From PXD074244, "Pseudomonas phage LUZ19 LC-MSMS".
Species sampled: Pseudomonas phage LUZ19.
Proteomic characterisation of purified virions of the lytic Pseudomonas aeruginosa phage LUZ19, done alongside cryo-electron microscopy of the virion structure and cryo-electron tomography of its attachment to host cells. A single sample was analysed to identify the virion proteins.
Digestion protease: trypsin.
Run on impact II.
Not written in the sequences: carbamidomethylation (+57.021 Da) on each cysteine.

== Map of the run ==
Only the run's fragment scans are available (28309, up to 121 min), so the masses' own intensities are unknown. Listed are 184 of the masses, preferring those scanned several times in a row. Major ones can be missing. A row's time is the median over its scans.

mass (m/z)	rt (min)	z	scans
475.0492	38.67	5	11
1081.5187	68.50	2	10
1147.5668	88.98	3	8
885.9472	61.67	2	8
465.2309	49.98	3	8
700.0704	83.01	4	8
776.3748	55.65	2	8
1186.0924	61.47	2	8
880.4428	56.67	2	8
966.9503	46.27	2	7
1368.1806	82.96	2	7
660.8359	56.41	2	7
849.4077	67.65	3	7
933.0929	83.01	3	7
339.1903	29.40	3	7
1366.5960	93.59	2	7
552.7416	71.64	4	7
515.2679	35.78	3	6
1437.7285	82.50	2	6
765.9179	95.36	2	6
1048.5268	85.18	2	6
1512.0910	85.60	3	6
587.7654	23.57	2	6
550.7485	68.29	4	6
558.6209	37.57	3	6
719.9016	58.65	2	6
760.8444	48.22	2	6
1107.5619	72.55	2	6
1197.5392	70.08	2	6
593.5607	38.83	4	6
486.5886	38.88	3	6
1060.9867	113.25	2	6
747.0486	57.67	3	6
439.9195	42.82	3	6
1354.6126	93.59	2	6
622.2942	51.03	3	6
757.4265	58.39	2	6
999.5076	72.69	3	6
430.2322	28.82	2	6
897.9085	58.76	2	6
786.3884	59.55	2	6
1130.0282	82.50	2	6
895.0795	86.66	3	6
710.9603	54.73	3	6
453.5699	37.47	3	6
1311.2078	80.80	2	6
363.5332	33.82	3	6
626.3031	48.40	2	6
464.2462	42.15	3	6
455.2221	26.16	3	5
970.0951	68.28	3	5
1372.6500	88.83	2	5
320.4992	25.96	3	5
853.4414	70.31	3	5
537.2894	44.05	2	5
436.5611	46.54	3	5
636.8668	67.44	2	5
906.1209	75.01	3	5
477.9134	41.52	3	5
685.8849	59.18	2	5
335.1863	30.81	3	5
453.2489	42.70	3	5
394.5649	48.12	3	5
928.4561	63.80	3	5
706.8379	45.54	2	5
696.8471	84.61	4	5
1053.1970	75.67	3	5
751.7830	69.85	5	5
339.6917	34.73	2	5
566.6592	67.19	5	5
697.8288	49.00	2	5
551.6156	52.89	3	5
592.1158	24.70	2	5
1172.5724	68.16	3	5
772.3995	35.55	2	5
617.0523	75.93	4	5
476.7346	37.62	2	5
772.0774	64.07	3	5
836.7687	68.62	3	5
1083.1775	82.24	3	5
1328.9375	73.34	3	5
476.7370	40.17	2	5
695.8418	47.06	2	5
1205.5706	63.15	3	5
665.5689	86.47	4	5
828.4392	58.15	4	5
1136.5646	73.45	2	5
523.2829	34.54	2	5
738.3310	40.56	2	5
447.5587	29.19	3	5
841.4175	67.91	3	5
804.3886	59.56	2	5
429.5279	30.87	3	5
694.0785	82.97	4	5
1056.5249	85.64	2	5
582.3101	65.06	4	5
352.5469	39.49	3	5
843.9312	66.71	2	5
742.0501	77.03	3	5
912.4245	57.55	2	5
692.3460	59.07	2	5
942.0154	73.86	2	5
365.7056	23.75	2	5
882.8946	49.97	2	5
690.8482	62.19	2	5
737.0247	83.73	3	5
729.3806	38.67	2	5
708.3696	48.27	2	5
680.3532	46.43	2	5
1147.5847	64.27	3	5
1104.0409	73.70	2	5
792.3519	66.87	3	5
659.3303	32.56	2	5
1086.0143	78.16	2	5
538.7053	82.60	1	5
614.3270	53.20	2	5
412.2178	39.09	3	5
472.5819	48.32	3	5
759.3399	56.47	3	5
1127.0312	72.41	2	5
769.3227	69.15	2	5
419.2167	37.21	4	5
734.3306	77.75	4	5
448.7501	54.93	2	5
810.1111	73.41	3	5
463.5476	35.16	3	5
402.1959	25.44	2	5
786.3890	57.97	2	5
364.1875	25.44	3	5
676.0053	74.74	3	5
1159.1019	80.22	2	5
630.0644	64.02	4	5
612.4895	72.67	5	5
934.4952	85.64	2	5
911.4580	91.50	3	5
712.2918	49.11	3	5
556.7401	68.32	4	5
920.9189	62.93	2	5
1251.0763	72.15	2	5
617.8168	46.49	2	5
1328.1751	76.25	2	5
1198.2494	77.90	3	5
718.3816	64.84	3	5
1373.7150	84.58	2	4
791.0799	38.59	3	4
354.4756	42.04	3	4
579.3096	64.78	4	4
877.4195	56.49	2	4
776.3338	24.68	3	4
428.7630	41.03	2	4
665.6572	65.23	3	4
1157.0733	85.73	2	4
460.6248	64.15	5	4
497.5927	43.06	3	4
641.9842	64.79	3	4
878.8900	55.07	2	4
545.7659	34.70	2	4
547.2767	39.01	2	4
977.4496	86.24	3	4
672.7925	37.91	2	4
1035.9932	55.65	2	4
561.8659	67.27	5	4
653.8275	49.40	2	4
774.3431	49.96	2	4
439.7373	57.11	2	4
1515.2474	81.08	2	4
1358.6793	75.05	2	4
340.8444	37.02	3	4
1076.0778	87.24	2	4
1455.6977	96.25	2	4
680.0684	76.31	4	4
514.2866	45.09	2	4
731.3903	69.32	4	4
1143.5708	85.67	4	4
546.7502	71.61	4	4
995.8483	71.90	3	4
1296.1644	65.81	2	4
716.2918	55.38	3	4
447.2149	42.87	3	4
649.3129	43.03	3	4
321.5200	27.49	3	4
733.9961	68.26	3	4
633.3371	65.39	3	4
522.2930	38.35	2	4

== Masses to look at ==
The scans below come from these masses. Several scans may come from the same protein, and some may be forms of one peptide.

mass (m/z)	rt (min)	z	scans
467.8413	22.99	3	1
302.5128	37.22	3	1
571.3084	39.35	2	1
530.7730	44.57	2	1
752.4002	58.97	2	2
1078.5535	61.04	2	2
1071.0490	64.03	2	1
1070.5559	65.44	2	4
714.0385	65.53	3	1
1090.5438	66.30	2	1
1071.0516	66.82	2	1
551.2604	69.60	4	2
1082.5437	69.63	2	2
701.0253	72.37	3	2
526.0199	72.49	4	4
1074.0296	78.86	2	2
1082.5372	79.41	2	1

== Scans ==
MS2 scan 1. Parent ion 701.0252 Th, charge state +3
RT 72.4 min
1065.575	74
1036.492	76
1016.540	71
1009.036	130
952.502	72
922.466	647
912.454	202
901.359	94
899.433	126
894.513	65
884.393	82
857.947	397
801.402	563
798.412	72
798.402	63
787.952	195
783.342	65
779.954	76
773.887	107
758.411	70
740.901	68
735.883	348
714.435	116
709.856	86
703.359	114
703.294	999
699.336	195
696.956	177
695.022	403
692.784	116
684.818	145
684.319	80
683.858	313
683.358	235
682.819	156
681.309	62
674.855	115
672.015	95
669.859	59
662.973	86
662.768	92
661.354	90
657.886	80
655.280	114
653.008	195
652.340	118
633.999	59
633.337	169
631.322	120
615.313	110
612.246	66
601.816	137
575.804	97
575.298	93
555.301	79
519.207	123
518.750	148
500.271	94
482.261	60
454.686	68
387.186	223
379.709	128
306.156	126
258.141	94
Assigned peaks:
  922.466 y15++
  801.402 y13++
  695.022 precursor-H2O+++
  857.947 y14++
  735.883 y12++
  683.358 y5
  387.186 b4
  653.008 y16+++
  518.750 y8++
  601.816 b11++
  899.433 y7
  652.340 b12++
  615.313 y15+++
  773.887 b14++
  575.804 y9++ isotope
  672.015 y17+++
  500.271 b5
  258.141 b3
  575.298 y9++
  709.856 b13++
  555.301 y4
  1036.492 y8
  1065.575 b10
  952.502 b9
  482.261 b5-H2O
Best candidate: SGIELMAHLLHTDQPWPR
Probability: 0.99
Lower-ranked matches: none

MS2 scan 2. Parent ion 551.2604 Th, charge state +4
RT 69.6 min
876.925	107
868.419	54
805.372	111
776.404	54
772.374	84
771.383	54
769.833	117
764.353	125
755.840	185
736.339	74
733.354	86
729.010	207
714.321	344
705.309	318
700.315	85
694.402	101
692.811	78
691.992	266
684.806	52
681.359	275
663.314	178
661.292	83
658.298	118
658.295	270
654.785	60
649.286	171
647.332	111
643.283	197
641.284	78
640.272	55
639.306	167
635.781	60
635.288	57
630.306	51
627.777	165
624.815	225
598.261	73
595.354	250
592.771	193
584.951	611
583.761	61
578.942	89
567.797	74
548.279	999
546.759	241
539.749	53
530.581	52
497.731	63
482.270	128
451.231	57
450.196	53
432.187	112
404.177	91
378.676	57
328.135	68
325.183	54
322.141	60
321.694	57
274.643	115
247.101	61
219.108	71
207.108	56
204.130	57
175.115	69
Assigned peaks: -
Best candidate: none found

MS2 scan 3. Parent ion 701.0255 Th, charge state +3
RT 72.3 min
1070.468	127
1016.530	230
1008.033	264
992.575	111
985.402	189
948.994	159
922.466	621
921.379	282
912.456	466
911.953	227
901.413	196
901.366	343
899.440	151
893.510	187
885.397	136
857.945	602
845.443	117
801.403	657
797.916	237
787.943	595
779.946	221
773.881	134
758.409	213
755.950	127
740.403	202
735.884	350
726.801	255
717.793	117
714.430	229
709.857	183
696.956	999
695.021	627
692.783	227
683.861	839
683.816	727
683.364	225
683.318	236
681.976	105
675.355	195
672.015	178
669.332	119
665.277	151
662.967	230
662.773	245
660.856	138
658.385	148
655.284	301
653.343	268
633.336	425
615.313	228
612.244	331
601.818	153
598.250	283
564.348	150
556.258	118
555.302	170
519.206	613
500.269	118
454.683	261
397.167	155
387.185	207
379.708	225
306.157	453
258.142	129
Same precursor as scan 1 and at about the same time. Recurring here: that scan's y5, y7, y12++, y13++, y14++, y15++, y15+++ and y17+++.
Assigned peaks:
  801.403 y13++
  695.021 precursor-H2O+++
  922.466 y15++
  857.945 y14++
  735.884 y12++
  615.313 y15+++
  683.364 y5
  387.185 b4
  709.857 b13++
  672.015 y17+++
  555.302 y4
  601.818 b11++
  899.440 y7
  773.881 b14++
  258.142 b3
  500.269 b5
Best candidate: SGIELMAHLLHTDQPWPR
Probability: 0.90
Lower-ranked matches: none

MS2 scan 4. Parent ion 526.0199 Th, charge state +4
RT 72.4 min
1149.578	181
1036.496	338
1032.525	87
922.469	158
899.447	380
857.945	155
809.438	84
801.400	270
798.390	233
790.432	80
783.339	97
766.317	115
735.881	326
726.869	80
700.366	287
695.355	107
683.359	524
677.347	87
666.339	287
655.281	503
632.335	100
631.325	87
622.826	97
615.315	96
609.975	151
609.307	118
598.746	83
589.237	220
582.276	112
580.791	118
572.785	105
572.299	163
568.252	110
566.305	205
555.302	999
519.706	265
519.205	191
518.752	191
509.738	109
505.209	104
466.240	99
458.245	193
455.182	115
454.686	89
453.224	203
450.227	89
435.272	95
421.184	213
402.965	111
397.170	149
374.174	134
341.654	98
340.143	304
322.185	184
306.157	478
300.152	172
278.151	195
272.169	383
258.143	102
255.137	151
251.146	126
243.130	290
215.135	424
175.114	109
Same neutral mass as scan 1, in a different charge state and at about the same time. The peaks in common include that scan's y7, y8, y8++, y12++, y13++, y14++, y15++ and y15+++.
Assigned peaks:
  555.302 y4
  683.359 y5
  272.169 y2
  899.447 y7
  1036.496 y8
  735.881 y12++
  340.143 internal MAH
  666.339 y5-NH3
  700.366 y11++
  801.400 y13++
  798.390 y6
  453.224 internal LMAH
  278.151 y4++
  458.245 y3
  518.752 y8++
  322.185 internal AHL
  1149.578 y9
  572.299 y14+++
  922.469 y15++
  857.945 y14++
  374.174 internal ELM
  509.738 y8-H2O++
  258.143 b3
  622.826 y10-H2O++
  615.315 y15+++
  435.272 internal AHLL
  450.227 y7++
  726.869 y12-H2O++
Best candidate: SGIELMAHLLHTDQPWPR
Probability: 0.99
Lower-ranked matches: none

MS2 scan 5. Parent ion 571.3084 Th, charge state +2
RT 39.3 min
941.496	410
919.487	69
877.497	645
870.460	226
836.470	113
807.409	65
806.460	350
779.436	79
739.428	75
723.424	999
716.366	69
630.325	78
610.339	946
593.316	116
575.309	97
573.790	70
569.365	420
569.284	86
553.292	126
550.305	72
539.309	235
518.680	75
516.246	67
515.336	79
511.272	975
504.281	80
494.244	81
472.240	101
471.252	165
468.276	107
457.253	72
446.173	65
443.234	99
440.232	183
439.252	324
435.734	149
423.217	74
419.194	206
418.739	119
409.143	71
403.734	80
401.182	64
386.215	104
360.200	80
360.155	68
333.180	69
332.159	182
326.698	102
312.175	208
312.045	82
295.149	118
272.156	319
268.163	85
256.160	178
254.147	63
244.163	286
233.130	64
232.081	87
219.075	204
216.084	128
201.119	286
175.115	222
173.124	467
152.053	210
Assigned peaks:
  723.424 y6
  511.272 y4
  610.339 y5
  877.497 y8-CH4SO
  941.496 y8
  806.460 y7-CH4SO
  439.252 y8-CH4SO++
  272.156 b3
  244.163 a3
  539.309 precursor-CH4SO++
  870.460 y7
  312.175 y2
  419.194 b4
  440.232 y3
  471.252 y8++
  435.734 y7++
  295.149 y2-NH3
  593.316 y5-NH3
  494.244 y4-NH3
  403.734 y7-CH4SO++
  401.182 b4-H2O
  254.147 b3-H2O
Best candidate: SIAM(ox)LVAQHR
Probability: 0.99
Lower-ranked matches: none

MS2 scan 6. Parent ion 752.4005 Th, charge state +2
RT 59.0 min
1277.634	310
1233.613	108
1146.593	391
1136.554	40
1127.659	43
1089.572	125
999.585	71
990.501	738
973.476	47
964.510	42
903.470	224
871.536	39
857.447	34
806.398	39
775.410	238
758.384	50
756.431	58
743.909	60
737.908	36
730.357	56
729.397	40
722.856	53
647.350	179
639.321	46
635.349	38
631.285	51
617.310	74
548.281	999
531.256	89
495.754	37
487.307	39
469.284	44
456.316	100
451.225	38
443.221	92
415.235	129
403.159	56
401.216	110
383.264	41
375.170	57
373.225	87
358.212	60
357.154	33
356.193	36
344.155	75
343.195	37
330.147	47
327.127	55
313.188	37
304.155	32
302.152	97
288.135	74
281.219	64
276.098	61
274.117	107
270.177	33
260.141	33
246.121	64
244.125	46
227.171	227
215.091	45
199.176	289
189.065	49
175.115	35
Assigned peaks:
  548.281 y4
  990.501 y8
  1146.593 y10
  1277.634 y11
  775.410 y6
  227.171 b2
  903.470 y7
  647.350 y5
  415.235 b4
  1089.572 y9
  302.152 internal LMG
  531.256 y4-NH3
  344.155 internal SQQ
  358.212 b3
  375.170 internal MGVS
  758.384 y6-NH3
  973.476 y8-NH3
  639.321 y11++
  729.397 b7
  451.225 y3
  495.754 y8++
  356.193 internal QQV
  857.447 b8
Best candidate: LLMGVSQQVPFER
Probability: 0.99
Lower-ranked matches: none

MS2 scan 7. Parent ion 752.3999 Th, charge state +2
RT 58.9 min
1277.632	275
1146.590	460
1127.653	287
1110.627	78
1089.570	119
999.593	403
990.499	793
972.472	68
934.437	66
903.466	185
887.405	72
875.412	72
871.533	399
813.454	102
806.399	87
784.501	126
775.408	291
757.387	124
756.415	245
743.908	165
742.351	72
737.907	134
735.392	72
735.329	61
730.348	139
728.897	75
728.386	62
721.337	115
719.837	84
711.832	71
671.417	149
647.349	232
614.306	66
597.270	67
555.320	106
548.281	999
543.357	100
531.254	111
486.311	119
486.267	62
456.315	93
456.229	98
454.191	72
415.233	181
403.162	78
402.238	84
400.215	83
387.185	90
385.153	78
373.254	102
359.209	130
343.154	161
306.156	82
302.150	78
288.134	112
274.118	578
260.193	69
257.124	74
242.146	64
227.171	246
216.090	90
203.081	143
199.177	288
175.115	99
The same precursor as scan 6 and at about the same time. The peaks in common include that scan's y4, y5, y6, y7, y8, y9, y10 and y11.
Assigned peaks:
  548.281 y4
  990.499 y8
  1146.590 y10
  775.408 y6
  199.177 a2
  1277.632 y11
  227.171 b2
  647.349 y5
  903.466 y7
  415.233 b4
  1089.570 y9
  531.254 y4-NH3
  257.124 internal QQ
Best candidate: LLMGVSQQVPFER
Probability: 0.99
Lower-ranked matches: none

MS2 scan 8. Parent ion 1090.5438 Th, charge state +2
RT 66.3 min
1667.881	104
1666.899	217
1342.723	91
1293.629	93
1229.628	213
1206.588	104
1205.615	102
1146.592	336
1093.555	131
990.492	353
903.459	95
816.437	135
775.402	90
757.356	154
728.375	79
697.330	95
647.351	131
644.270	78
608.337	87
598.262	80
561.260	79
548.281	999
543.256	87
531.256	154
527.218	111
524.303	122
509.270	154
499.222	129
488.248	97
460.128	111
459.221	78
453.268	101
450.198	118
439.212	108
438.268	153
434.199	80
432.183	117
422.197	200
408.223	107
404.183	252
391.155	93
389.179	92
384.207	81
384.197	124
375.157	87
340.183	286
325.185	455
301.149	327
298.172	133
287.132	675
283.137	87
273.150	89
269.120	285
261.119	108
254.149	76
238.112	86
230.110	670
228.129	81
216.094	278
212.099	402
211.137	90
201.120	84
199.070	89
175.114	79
Relative to scan 6, this peptide measures about 676.29 Da heavier. The peaks in common include that scan's y4, y5, y6, y7, y8 and y10.
Assigned peaks:
  548.281 y4
  287.132 b3
  325.185 internal PNL
  990.492 y8
  1146.592 y10
  269.120 b3-H2O
  216.094 b2
  1229.628 y11-CH4SO
  757.356 b7-NH3
  531.256 y4-NH3
  438.268 internal PNLL
  647.351 y5
  450.198 b4
  432.183 b4-H2O
  488.248 internal YPNL
  903.459 y7
  1293.629 y11
  775.402 y6
  199.070 b2-NH3
  434.199 y3-NH3
  175.114 y1
  644.270 b6-NH3
Best candidate: QSAYPNLLM(ox)GVSQQVPFER
Probability: 0.99
Lower-ranked matches: none

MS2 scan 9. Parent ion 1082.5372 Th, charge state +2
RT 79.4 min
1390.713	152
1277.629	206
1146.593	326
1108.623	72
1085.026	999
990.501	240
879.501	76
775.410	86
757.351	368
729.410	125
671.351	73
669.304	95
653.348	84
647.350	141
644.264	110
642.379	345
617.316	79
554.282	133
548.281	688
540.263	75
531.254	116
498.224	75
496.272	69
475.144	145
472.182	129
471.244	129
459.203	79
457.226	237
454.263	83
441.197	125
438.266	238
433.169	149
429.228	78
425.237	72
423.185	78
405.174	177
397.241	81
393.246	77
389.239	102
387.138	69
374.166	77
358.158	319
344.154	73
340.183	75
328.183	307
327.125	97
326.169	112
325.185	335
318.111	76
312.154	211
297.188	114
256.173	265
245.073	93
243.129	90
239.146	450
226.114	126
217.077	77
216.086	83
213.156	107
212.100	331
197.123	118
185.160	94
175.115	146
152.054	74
Relative to scan 8, the neutral mass is about 16.01 Da lighter. Shared peaks include that scan's y4, y5, y6, y8 and y10. Moved by the same mass: that scan's y11 to 1277.629.
Assigned peaks:
  548.281 y4
  757.351 b7-NH3
  325.185 internal PNL
  1146.593 y10
  990.501 y8
  1277.629 y11
  1390.713 y12
  433.169 b4-NH3
  647.350 y5
  531.254 y4-NH3
  644.264 b6-NH3
  775.410 y6
  344.154 internal SQQ
Best candidate: QSAYPNLLMGVSQQVPFER
Probability: 0.90
Lower-ranked matches: none

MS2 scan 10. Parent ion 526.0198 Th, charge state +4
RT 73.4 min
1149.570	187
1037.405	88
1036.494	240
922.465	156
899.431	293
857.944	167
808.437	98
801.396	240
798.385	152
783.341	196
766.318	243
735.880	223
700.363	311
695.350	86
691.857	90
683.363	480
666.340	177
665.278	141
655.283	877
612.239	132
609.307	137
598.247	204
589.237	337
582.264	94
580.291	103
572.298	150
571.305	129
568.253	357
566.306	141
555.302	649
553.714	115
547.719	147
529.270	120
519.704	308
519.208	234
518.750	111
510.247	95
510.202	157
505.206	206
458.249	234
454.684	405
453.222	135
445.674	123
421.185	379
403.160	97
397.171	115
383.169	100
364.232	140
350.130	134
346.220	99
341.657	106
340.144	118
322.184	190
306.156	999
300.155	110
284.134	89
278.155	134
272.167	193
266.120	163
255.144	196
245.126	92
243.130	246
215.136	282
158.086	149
The same precursor as scan 4. Shared peaks include scan 4's y8++, y9, y11++, y12++, y13++, y14++, y14+++ and y15++.
Assigned peaks:
  555.302 y4
  683.363 y5
  700.363 y11++
  899.431 y7
  801.396 y13++
  1036.494 y8
  458.249 y3
  735.880 y12++
  255.144 y2-NH3
  322.184 internal AHL
  1149.570 y9
  666.340 y5-NH3
  857.944 y14++
  922.465 y15++
  798.385 y6
  572.298 y14+++
  364.232 internal HLL
  278.155 y4++
  340.144 internal MAH
  518.750 y8++
  300.155 internal GIE
Best candidate: SGIELMAHLLHTDQPWPR
Probability: 0.99
Lower-ranked matches: none

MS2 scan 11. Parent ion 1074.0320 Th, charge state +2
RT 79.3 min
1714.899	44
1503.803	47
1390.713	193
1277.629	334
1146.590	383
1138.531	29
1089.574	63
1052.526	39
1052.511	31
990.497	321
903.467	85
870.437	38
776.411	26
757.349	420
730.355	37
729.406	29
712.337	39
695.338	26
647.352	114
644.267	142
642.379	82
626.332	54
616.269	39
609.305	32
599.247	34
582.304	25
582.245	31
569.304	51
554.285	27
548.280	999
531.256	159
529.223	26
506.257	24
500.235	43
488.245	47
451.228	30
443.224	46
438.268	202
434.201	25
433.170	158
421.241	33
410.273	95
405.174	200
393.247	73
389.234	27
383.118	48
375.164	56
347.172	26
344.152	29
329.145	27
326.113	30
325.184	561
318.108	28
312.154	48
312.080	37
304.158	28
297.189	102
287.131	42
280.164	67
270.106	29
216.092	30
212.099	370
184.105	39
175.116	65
Relative to scan 9, the neutral mass is about 17.01 Da lighter. Shared peaks include that scan's y4, y5, y8, y10, y11 and y12.
Assigned peaks:
  548.280 y4
  325.184 internal PNL
  757.349 b7
  1146.590 y10
  1277.629 y11
  990.497 y8
  438.268 internal PNLL
  405.174 a4
  1390.713 y12
  531.256 y4-NH3
  433.170 b4
  644.267 b6
  647.352 y5
  903.467 y7
  175.116 y1
  1089.574 y9
  375.164 internal YPN
  626.332 internal PNLLMG
  1503.803 y13
  443.224 internal VSQQ
  1714.899 y15
  287.131 y2-NH3
  616.269 a6
  870.437 b8
  451.228 y3
  270.106 b3
  304.158 y2
  434.201 y3-NH3
Best candidate: (pyro)-QSAYPNLLMGVSQQVPFER
Probability: 0.99
Lower-ranked matches: none

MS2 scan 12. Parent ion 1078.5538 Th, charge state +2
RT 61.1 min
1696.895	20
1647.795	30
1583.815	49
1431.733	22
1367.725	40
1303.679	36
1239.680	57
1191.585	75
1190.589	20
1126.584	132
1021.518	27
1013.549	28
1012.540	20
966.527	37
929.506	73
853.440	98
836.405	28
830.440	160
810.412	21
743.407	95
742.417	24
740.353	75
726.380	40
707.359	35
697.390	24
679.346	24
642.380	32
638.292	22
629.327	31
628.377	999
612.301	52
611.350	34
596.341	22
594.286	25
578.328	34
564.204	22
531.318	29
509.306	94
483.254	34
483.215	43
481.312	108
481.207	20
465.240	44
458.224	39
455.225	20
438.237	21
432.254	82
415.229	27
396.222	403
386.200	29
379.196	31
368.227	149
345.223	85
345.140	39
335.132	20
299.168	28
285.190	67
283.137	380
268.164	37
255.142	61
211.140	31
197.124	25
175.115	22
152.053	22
Assigned peaks:
  628.377 y6
  396.222 b4
  283.137 internal PGQ
  830.440 y8
  368.227 a4
  1126.584 y11-CH4SO
  481.312 a5
  853.440 b8
  743.407 y7
  509.306 b5
  345.223 y3
  432.254 y4
  929.506 y9
  612.301 internal PGQLSE
  726.380 y7-NH3
  1367.725 y13-CH4SO
  458.224 internal QLSE
  345.140 internal SEQ
  966.527 b9
  268.164 b3
  1303.679 y12
  707.359 b7-H2O
  611.350 y6-NH3
  483.254 internal PGQLS
  578.328 b6-H2O
  379.196 b4-NH3
  211.140 b2
  1647.795 y15
  531.318 y5
  386.200 internal GQLS
  836.405 b8-NH3
  415.229 y4-NH3
  1431.733 y13
  596.341 b6
  1696.895 y16-CH4SO
  1190.589 y11
  1012.540 y10-CH4SO
Best candidate: LPGQLSEQINM(ox)VSDPVSGLR
Probability: 0.99
Lower-ranked matches: none

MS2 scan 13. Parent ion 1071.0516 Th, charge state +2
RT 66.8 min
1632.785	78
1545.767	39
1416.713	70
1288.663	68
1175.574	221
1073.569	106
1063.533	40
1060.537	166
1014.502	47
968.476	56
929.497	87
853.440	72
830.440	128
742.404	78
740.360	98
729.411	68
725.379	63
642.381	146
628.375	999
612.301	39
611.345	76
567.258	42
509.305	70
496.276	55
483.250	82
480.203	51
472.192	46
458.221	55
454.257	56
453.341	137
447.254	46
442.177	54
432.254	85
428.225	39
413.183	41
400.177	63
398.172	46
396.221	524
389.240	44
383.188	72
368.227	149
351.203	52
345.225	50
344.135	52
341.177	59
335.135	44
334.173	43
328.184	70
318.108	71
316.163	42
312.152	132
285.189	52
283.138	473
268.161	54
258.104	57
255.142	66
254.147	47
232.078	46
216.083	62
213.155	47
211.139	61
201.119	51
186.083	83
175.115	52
Against scan 12, this peptide measures about 15.00 Da lighter. The peaks in common include scan 12's b4, b5, b8, y3, y4, y6, y8 and y9. Moved by the same mass: scan 12's y11 to 1175.574, y12 to 1288.663, y13 to 1416.713, y15 to 1632.785.
Assigned peaks:
  628.375 y6
  396.221 b4
  283.138 internal PGQ
  1175.574 y11
  1060.537 y10
  368.227 a4
  312.152 internal DPV
  830.440 y8
  929.497 y9
  432.254 y4
  1632.785 y15
  611.345 y6-NH3
  853.440 b8
  509.305 b5
  1416.713 y13
  1288.663 y12
  725.379 b7
  458.221 internal QLSE
  268.161 b3
  345.225 y3
  1014.502 y19++
  1063.533 b10-H2O
  1545.767 y14
  612.301 internal PGQLSE
Best candidate: LPGQLSEQIN(deam)MVSDPVSGLR
Probability: 0.99
Lower-ranked matches: none

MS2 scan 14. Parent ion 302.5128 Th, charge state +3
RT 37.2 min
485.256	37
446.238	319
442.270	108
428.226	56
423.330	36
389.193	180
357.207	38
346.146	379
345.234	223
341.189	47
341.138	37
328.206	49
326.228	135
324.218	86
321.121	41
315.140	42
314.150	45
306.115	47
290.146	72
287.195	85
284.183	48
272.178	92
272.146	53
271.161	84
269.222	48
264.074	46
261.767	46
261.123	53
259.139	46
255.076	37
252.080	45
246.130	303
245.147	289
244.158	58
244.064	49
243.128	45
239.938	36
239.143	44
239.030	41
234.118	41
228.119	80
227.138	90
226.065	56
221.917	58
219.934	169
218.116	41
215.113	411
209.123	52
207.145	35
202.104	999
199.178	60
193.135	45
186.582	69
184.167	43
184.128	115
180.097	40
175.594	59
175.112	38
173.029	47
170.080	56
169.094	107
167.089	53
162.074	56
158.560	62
Assigned peaks: -
Best candidate: no confident match

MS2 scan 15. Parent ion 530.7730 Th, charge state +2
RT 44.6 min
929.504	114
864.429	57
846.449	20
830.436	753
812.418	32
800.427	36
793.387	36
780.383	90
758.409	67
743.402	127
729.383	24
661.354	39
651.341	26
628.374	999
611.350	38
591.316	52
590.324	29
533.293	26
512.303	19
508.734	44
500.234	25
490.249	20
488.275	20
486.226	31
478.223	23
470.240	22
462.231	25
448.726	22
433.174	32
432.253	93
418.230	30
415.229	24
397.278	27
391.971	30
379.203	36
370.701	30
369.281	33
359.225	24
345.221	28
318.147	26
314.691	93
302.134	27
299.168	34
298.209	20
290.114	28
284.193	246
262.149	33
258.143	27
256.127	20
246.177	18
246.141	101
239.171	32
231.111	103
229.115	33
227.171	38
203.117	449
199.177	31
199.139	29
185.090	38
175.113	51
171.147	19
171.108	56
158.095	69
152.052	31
Relative to scan 13, this peptide measures about 1080.56 Da lighter. Shared peaks include scan 13's y3, y4, y6, y8 and y9.
Assigned peaks:
  628.374 y6
  830.436 y8
  203.117 a2
  743.402 y7
  929.504 y9
  231.111 b2
  432.253 y4
  314.691 y6++
  158.095 y1-NH3
  611.350 y6-NH3
  433.174 b4
  812.418 y8-H2O
  345.221 y3
  258.143 internal SGL
  302.134 internal VSD
  318.147 b3
  415.229 y4-NH3
Best candidate: MVSDPVSGLR
Probability: 0.99
Lower-ranked matches: none

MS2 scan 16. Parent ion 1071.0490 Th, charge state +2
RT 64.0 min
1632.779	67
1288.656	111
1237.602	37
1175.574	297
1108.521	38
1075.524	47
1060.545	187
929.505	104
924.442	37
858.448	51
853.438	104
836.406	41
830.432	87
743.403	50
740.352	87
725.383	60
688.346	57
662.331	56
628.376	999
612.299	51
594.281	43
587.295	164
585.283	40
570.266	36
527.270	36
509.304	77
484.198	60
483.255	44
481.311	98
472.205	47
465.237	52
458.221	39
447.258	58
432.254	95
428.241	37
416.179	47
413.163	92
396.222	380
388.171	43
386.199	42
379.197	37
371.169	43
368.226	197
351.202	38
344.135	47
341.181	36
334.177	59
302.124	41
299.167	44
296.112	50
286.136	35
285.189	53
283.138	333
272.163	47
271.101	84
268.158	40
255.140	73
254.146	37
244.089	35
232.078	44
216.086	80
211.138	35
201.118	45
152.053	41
The same precursor as scan 13, but 3 min earlier. Shared peaks include scan 13's y4, y6, y8, y9, y10, y11, y12 and y15.
Assigned peaks:
  628.376 y6
  396.222 b4
  283.138 internal PGQ
  1175.574 y11
  368.226 a4
  1060.545 y10
  1288.656 y12
  929.505 y9
  853.438 b8
  481.311 a5
  432.254 y4
  830.432 y8
  509.304 b5
  1632.779 y15
  725.383 b7
  612.299 internal PGQLSE
  743.403 y7
  483.255 internal PGQLS
  836.406 b8-NH3
  458.221 internal QLSE
  379.197 b4-NH3
  341.181 internal PVSG
Best candidate: LPGQLSEQIN(deam)MVSDPVSGLR
Probability: 0.99
Lower-ranked matches: none

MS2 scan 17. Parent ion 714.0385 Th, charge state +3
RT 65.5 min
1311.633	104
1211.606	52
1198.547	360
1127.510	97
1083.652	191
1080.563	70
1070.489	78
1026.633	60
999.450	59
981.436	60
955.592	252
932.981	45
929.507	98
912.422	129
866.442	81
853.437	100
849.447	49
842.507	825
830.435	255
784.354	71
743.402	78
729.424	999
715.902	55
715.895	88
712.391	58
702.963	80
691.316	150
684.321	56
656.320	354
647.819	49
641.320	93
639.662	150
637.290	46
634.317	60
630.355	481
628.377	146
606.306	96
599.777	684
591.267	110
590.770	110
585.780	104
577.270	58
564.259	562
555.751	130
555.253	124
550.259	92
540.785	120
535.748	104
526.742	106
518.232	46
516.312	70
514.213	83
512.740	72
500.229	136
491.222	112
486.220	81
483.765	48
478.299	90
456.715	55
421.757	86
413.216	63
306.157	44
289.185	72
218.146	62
Relative to scan 16, this peptide measures about 0.99 Da lighter. Recurring here: scan 16's b8, y6, y7, y8 and y9.
Assigned peaks:
  830.435 y8
  628.377 y6
  853.437 b8
  929.507 y9
  743.402 y7
  1080.563 b10
  1211.606 b11
Best candidate: LPGQLSEQINMVSDPVSGLR
Probability: 0.90
Lower-ranked matches: none

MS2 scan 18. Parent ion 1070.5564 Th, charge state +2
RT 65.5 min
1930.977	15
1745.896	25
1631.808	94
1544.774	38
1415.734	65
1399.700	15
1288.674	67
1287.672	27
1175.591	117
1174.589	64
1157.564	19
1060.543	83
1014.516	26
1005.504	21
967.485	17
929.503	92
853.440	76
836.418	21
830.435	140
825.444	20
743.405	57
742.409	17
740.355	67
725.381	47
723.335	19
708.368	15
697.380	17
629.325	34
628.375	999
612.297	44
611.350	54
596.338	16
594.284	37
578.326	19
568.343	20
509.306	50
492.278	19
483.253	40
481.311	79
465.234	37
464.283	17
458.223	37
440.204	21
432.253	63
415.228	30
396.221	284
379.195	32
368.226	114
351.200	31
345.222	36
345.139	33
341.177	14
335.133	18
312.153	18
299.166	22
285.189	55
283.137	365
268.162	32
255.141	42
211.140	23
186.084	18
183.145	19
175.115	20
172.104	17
The same neutral mass as scan 17, in a different charge state and at about the same time. The peaks in common include that scan's b8, y6, y7, y8 and y9.
Assigned peaks:
  628.375 y6
  396.221 b4
  830.435 y8
  368.226 a4
  1631.808 y15
  929.503 y9
  1060.543 y10
  481.311 a5
  853.440 b8
  1415.734 y13
  1174.589 y11
  432.253 y4
  743.405 y7
  611.350 y6-NH3
  509.306 b5
  725.381 b7
  612.297 internal PGQLSE
  483.253 internal PGQLS
  1544.774 y14
  458.223 internal QLSE
  345.222 y3
  345.139 internal SEQ
  379.195 b4-NH3
  268.162 b3
  415.228 y4-NH3
  1287.672 y12
  211.140 b2
  836.418 b8-NH3
  1005.504 y19-NH3++
  825.444 a8
  568.343 a6
  1157.564 y11-NH3
  578.326 b6-H2O
  492.278 b5-NH3
  312.153 internal DPV
  596.338 b6
  708.368 y13++
Best candidate: LPGQLSEQINMVSDPVSGLR
Probability: 0.99
Lower-ranked matches: none

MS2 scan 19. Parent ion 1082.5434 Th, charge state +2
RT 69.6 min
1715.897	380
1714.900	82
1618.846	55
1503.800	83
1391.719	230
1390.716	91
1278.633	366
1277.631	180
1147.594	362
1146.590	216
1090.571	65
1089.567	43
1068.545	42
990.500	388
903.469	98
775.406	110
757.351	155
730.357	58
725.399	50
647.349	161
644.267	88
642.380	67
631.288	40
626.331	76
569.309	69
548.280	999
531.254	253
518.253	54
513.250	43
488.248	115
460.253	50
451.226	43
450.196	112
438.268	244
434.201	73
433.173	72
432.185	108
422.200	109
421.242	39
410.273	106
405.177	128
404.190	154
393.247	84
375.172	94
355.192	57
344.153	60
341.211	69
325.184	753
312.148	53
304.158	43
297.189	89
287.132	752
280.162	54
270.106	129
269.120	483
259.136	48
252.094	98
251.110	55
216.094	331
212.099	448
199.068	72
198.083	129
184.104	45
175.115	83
The same precursor as scan 9, but 10 min earlier. Shared peaks include scan 9's y4, y5, y6, y8, y10, y11 and y12.
Assigned peaks:
  548.280 y4
  325.184 internal PNL
  287.132 b3
  269.120 b3-H2O
  990.500 y8
  216.094 b2
  531.254 y4-NH3
  438.268 internal PNLL
  1146.590 y10
  1277.631 y11
  647.349 y5
  757.351 b7-NH3
  270.106 b3-NH3
  488.248 internal YPNL
  450.196 b4
  775.406 y6
  422.200 a4
  432.185 b4-H2O
  903.469 y7
  1390.716 y12
  644.267 b6-NH3
  1503.800 y13
  1714.900 y15
  626.331 internal PNLLMG
  434.201 y3-NH3
  433.173 b4-NH3
  199.068 b2-NH3
  569.309 internal PNLLM
  344.153 internal SQQ
  259.136 a3
  304.158 y2
  1089.567 y9
  451.226 y3
Best candidate: QSAYPNLLMGVSQQVPFER
Probability: 0.99
Lower-ranked matches: none

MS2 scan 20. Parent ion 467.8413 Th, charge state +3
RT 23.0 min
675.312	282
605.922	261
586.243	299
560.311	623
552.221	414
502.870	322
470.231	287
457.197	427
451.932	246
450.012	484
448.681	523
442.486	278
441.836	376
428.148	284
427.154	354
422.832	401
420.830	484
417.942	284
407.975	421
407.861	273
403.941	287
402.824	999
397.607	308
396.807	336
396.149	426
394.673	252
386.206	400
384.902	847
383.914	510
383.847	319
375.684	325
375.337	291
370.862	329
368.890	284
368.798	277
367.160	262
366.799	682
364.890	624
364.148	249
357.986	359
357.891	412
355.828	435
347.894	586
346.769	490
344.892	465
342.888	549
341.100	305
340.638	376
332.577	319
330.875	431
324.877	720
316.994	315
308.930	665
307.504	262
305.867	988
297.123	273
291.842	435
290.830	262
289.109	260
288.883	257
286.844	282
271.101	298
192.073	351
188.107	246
Assigned peaks: -
Best candidate: not identified

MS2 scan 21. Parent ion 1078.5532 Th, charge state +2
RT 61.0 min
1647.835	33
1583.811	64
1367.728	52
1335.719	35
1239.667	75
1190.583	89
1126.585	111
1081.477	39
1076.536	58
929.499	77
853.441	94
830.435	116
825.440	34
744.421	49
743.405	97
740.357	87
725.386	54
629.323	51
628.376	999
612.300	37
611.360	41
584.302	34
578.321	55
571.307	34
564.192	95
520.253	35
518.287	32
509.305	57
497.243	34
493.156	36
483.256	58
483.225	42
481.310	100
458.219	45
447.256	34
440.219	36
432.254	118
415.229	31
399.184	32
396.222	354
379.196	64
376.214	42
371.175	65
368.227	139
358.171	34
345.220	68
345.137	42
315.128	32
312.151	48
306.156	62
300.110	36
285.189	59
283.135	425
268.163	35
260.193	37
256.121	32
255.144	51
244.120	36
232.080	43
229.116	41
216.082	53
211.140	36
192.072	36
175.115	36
The same precursor as scan 12 and at about the same time. Shared peaks include that scan's b8, y3, y4, y6, y7, y8, y9 and y11.
Assigned peaks:
  628.376 y6
  396.222 b4
  368.227 a4
  432.254 y4
  830.435 y8
  1126.585 y11-CH4SO
  481.310 a5
  743.405 y7
  853.441 b8
  1190.583 y11
  929.499 y9
  1239.667 y12-CH4SO
  345.220 y3
  379.196 b4-NH3
  483.256 internal PGQLS
  1076.536 y10
  509.305 b5
  578.321 b6-H2O
  725.386 b7
  1367.728 y13-CH4SO
  458.219 internal QLSE
  345.137 internal SEQ
  611.360 y6-NH3
  612.300 internal PGQLSE
  211.140 b2
  175.115 y1
  268.163 b3
  825.440 a8
  399.184 internal VSDP
  415.229 y4-NH3
Best candidate: LPGQLSEQINM(ox)VSDPVSGLR
Probability: 0.99
Lower-ranked matches: none

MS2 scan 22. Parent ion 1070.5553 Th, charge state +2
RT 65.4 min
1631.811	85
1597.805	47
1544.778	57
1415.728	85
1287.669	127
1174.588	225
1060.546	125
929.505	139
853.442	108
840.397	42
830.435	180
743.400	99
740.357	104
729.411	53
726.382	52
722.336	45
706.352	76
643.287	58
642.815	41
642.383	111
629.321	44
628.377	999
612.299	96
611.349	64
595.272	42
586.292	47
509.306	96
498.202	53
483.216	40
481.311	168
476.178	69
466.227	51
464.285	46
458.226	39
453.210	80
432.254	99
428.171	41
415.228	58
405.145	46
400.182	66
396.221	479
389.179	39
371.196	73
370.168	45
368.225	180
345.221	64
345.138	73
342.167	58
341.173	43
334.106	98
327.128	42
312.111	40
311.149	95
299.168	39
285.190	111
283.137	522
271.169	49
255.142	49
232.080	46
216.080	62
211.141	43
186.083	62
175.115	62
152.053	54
The same precursor as scan 18 and at about the same time. The peaks in common include scan 18's y8, y9, y10, y11, y12, y13, y14 and y15.
Assigned peaks:
  628.377 y6
  283.137 internal PGQ
  396.221 b4
  1174.588 y11
  830.435 y8
  368.225 a4
  481.311 a5
  929.505 y9
  1287.669 y12
  1060.546 y10
  853.442 b8
  743.400 y7
  432.254 y4
  509.306 b5
  612.299 internal PGQLSE
  1631.811 y15
  1415.728 y13
  345.138 internal SEQ
  345.221 y3
  611.349 y6-NH3
  415.228 y4-NH3
  1544.778 y14
  726.382 y7-NH3
  211.141 b2
  327.128 internal SEQ-H2O
  458.226 internal QLSE
Best candidate: LPGQLSEQINMVSDPVSGLR
Probability: 0.99
Lower-ranked matches: none

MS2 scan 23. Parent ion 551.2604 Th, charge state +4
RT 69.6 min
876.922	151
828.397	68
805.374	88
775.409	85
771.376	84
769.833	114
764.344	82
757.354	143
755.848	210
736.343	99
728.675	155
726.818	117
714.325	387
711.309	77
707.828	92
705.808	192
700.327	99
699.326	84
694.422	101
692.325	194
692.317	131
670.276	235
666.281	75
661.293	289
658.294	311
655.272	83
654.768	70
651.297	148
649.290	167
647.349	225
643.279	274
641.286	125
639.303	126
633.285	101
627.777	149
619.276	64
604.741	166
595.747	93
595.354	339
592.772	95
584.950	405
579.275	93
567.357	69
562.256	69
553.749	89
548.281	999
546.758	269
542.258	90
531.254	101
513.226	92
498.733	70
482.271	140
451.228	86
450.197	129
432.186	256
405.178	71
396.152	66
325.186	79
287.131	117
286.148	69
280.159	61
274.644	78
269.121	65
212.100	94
Assigned peaks: -
Best candidate: none found

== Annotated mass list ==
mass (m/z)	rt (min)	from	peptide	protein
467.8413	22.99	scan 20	unknown	-
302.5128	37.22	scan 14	unknown	-
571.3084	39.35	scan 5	SIAM(ox)LVAQHR	gp34
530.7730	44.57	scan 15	MVSDPVSGLR	gp34
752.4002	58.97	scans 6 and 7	LLMGVSQQVPFER	gp34
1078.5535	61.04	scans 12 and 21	LPGQLSEQINM(ox)VSDPVSGLR	gp34
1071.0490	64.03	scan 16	LPGQLSEQIN(deam)MVSDPVSGLR	gp34
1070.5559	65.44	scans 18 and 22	LPGQLSEQINMVSDPVSGLR	gp34
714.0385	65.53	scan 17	LPGQLSEQINMVSDPVSGLR	gp34
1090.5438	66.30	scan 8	QSAYPNLLM(ox)GVSQQVPFER	gp34
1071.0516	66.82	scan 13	LPGQLSEQIN(deam)MVSDPVSGLR	gp34
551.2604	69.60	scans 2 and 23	unknown	-
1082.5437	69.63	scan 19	QSAYPNLLMGVSQQVPFER	gp34
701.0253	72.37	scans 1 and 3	SGIELMAHLLHTDQPWPR	gp34
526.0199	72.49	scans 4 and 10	SGIELMAHLLHTDQPWPR	gp34
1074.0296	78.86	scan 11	(pyro)-QSAYPNLLMGVSQQVPFER	gp34
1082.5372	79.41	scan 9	QSAYPNLLMGVSQQVPFER	gp34

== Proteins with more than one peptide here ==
- Scans 1, 3, 4, 5, 6, 7, 8, 9, 10, 11, 12, 13, 15, 16, 17, 18, 19, 21 and 22: 6 peptides of Tail tubular protein B (gp34, A9J7C0). These scans cover residues 5-43, 46-63 and 75-84 of its 826 residues.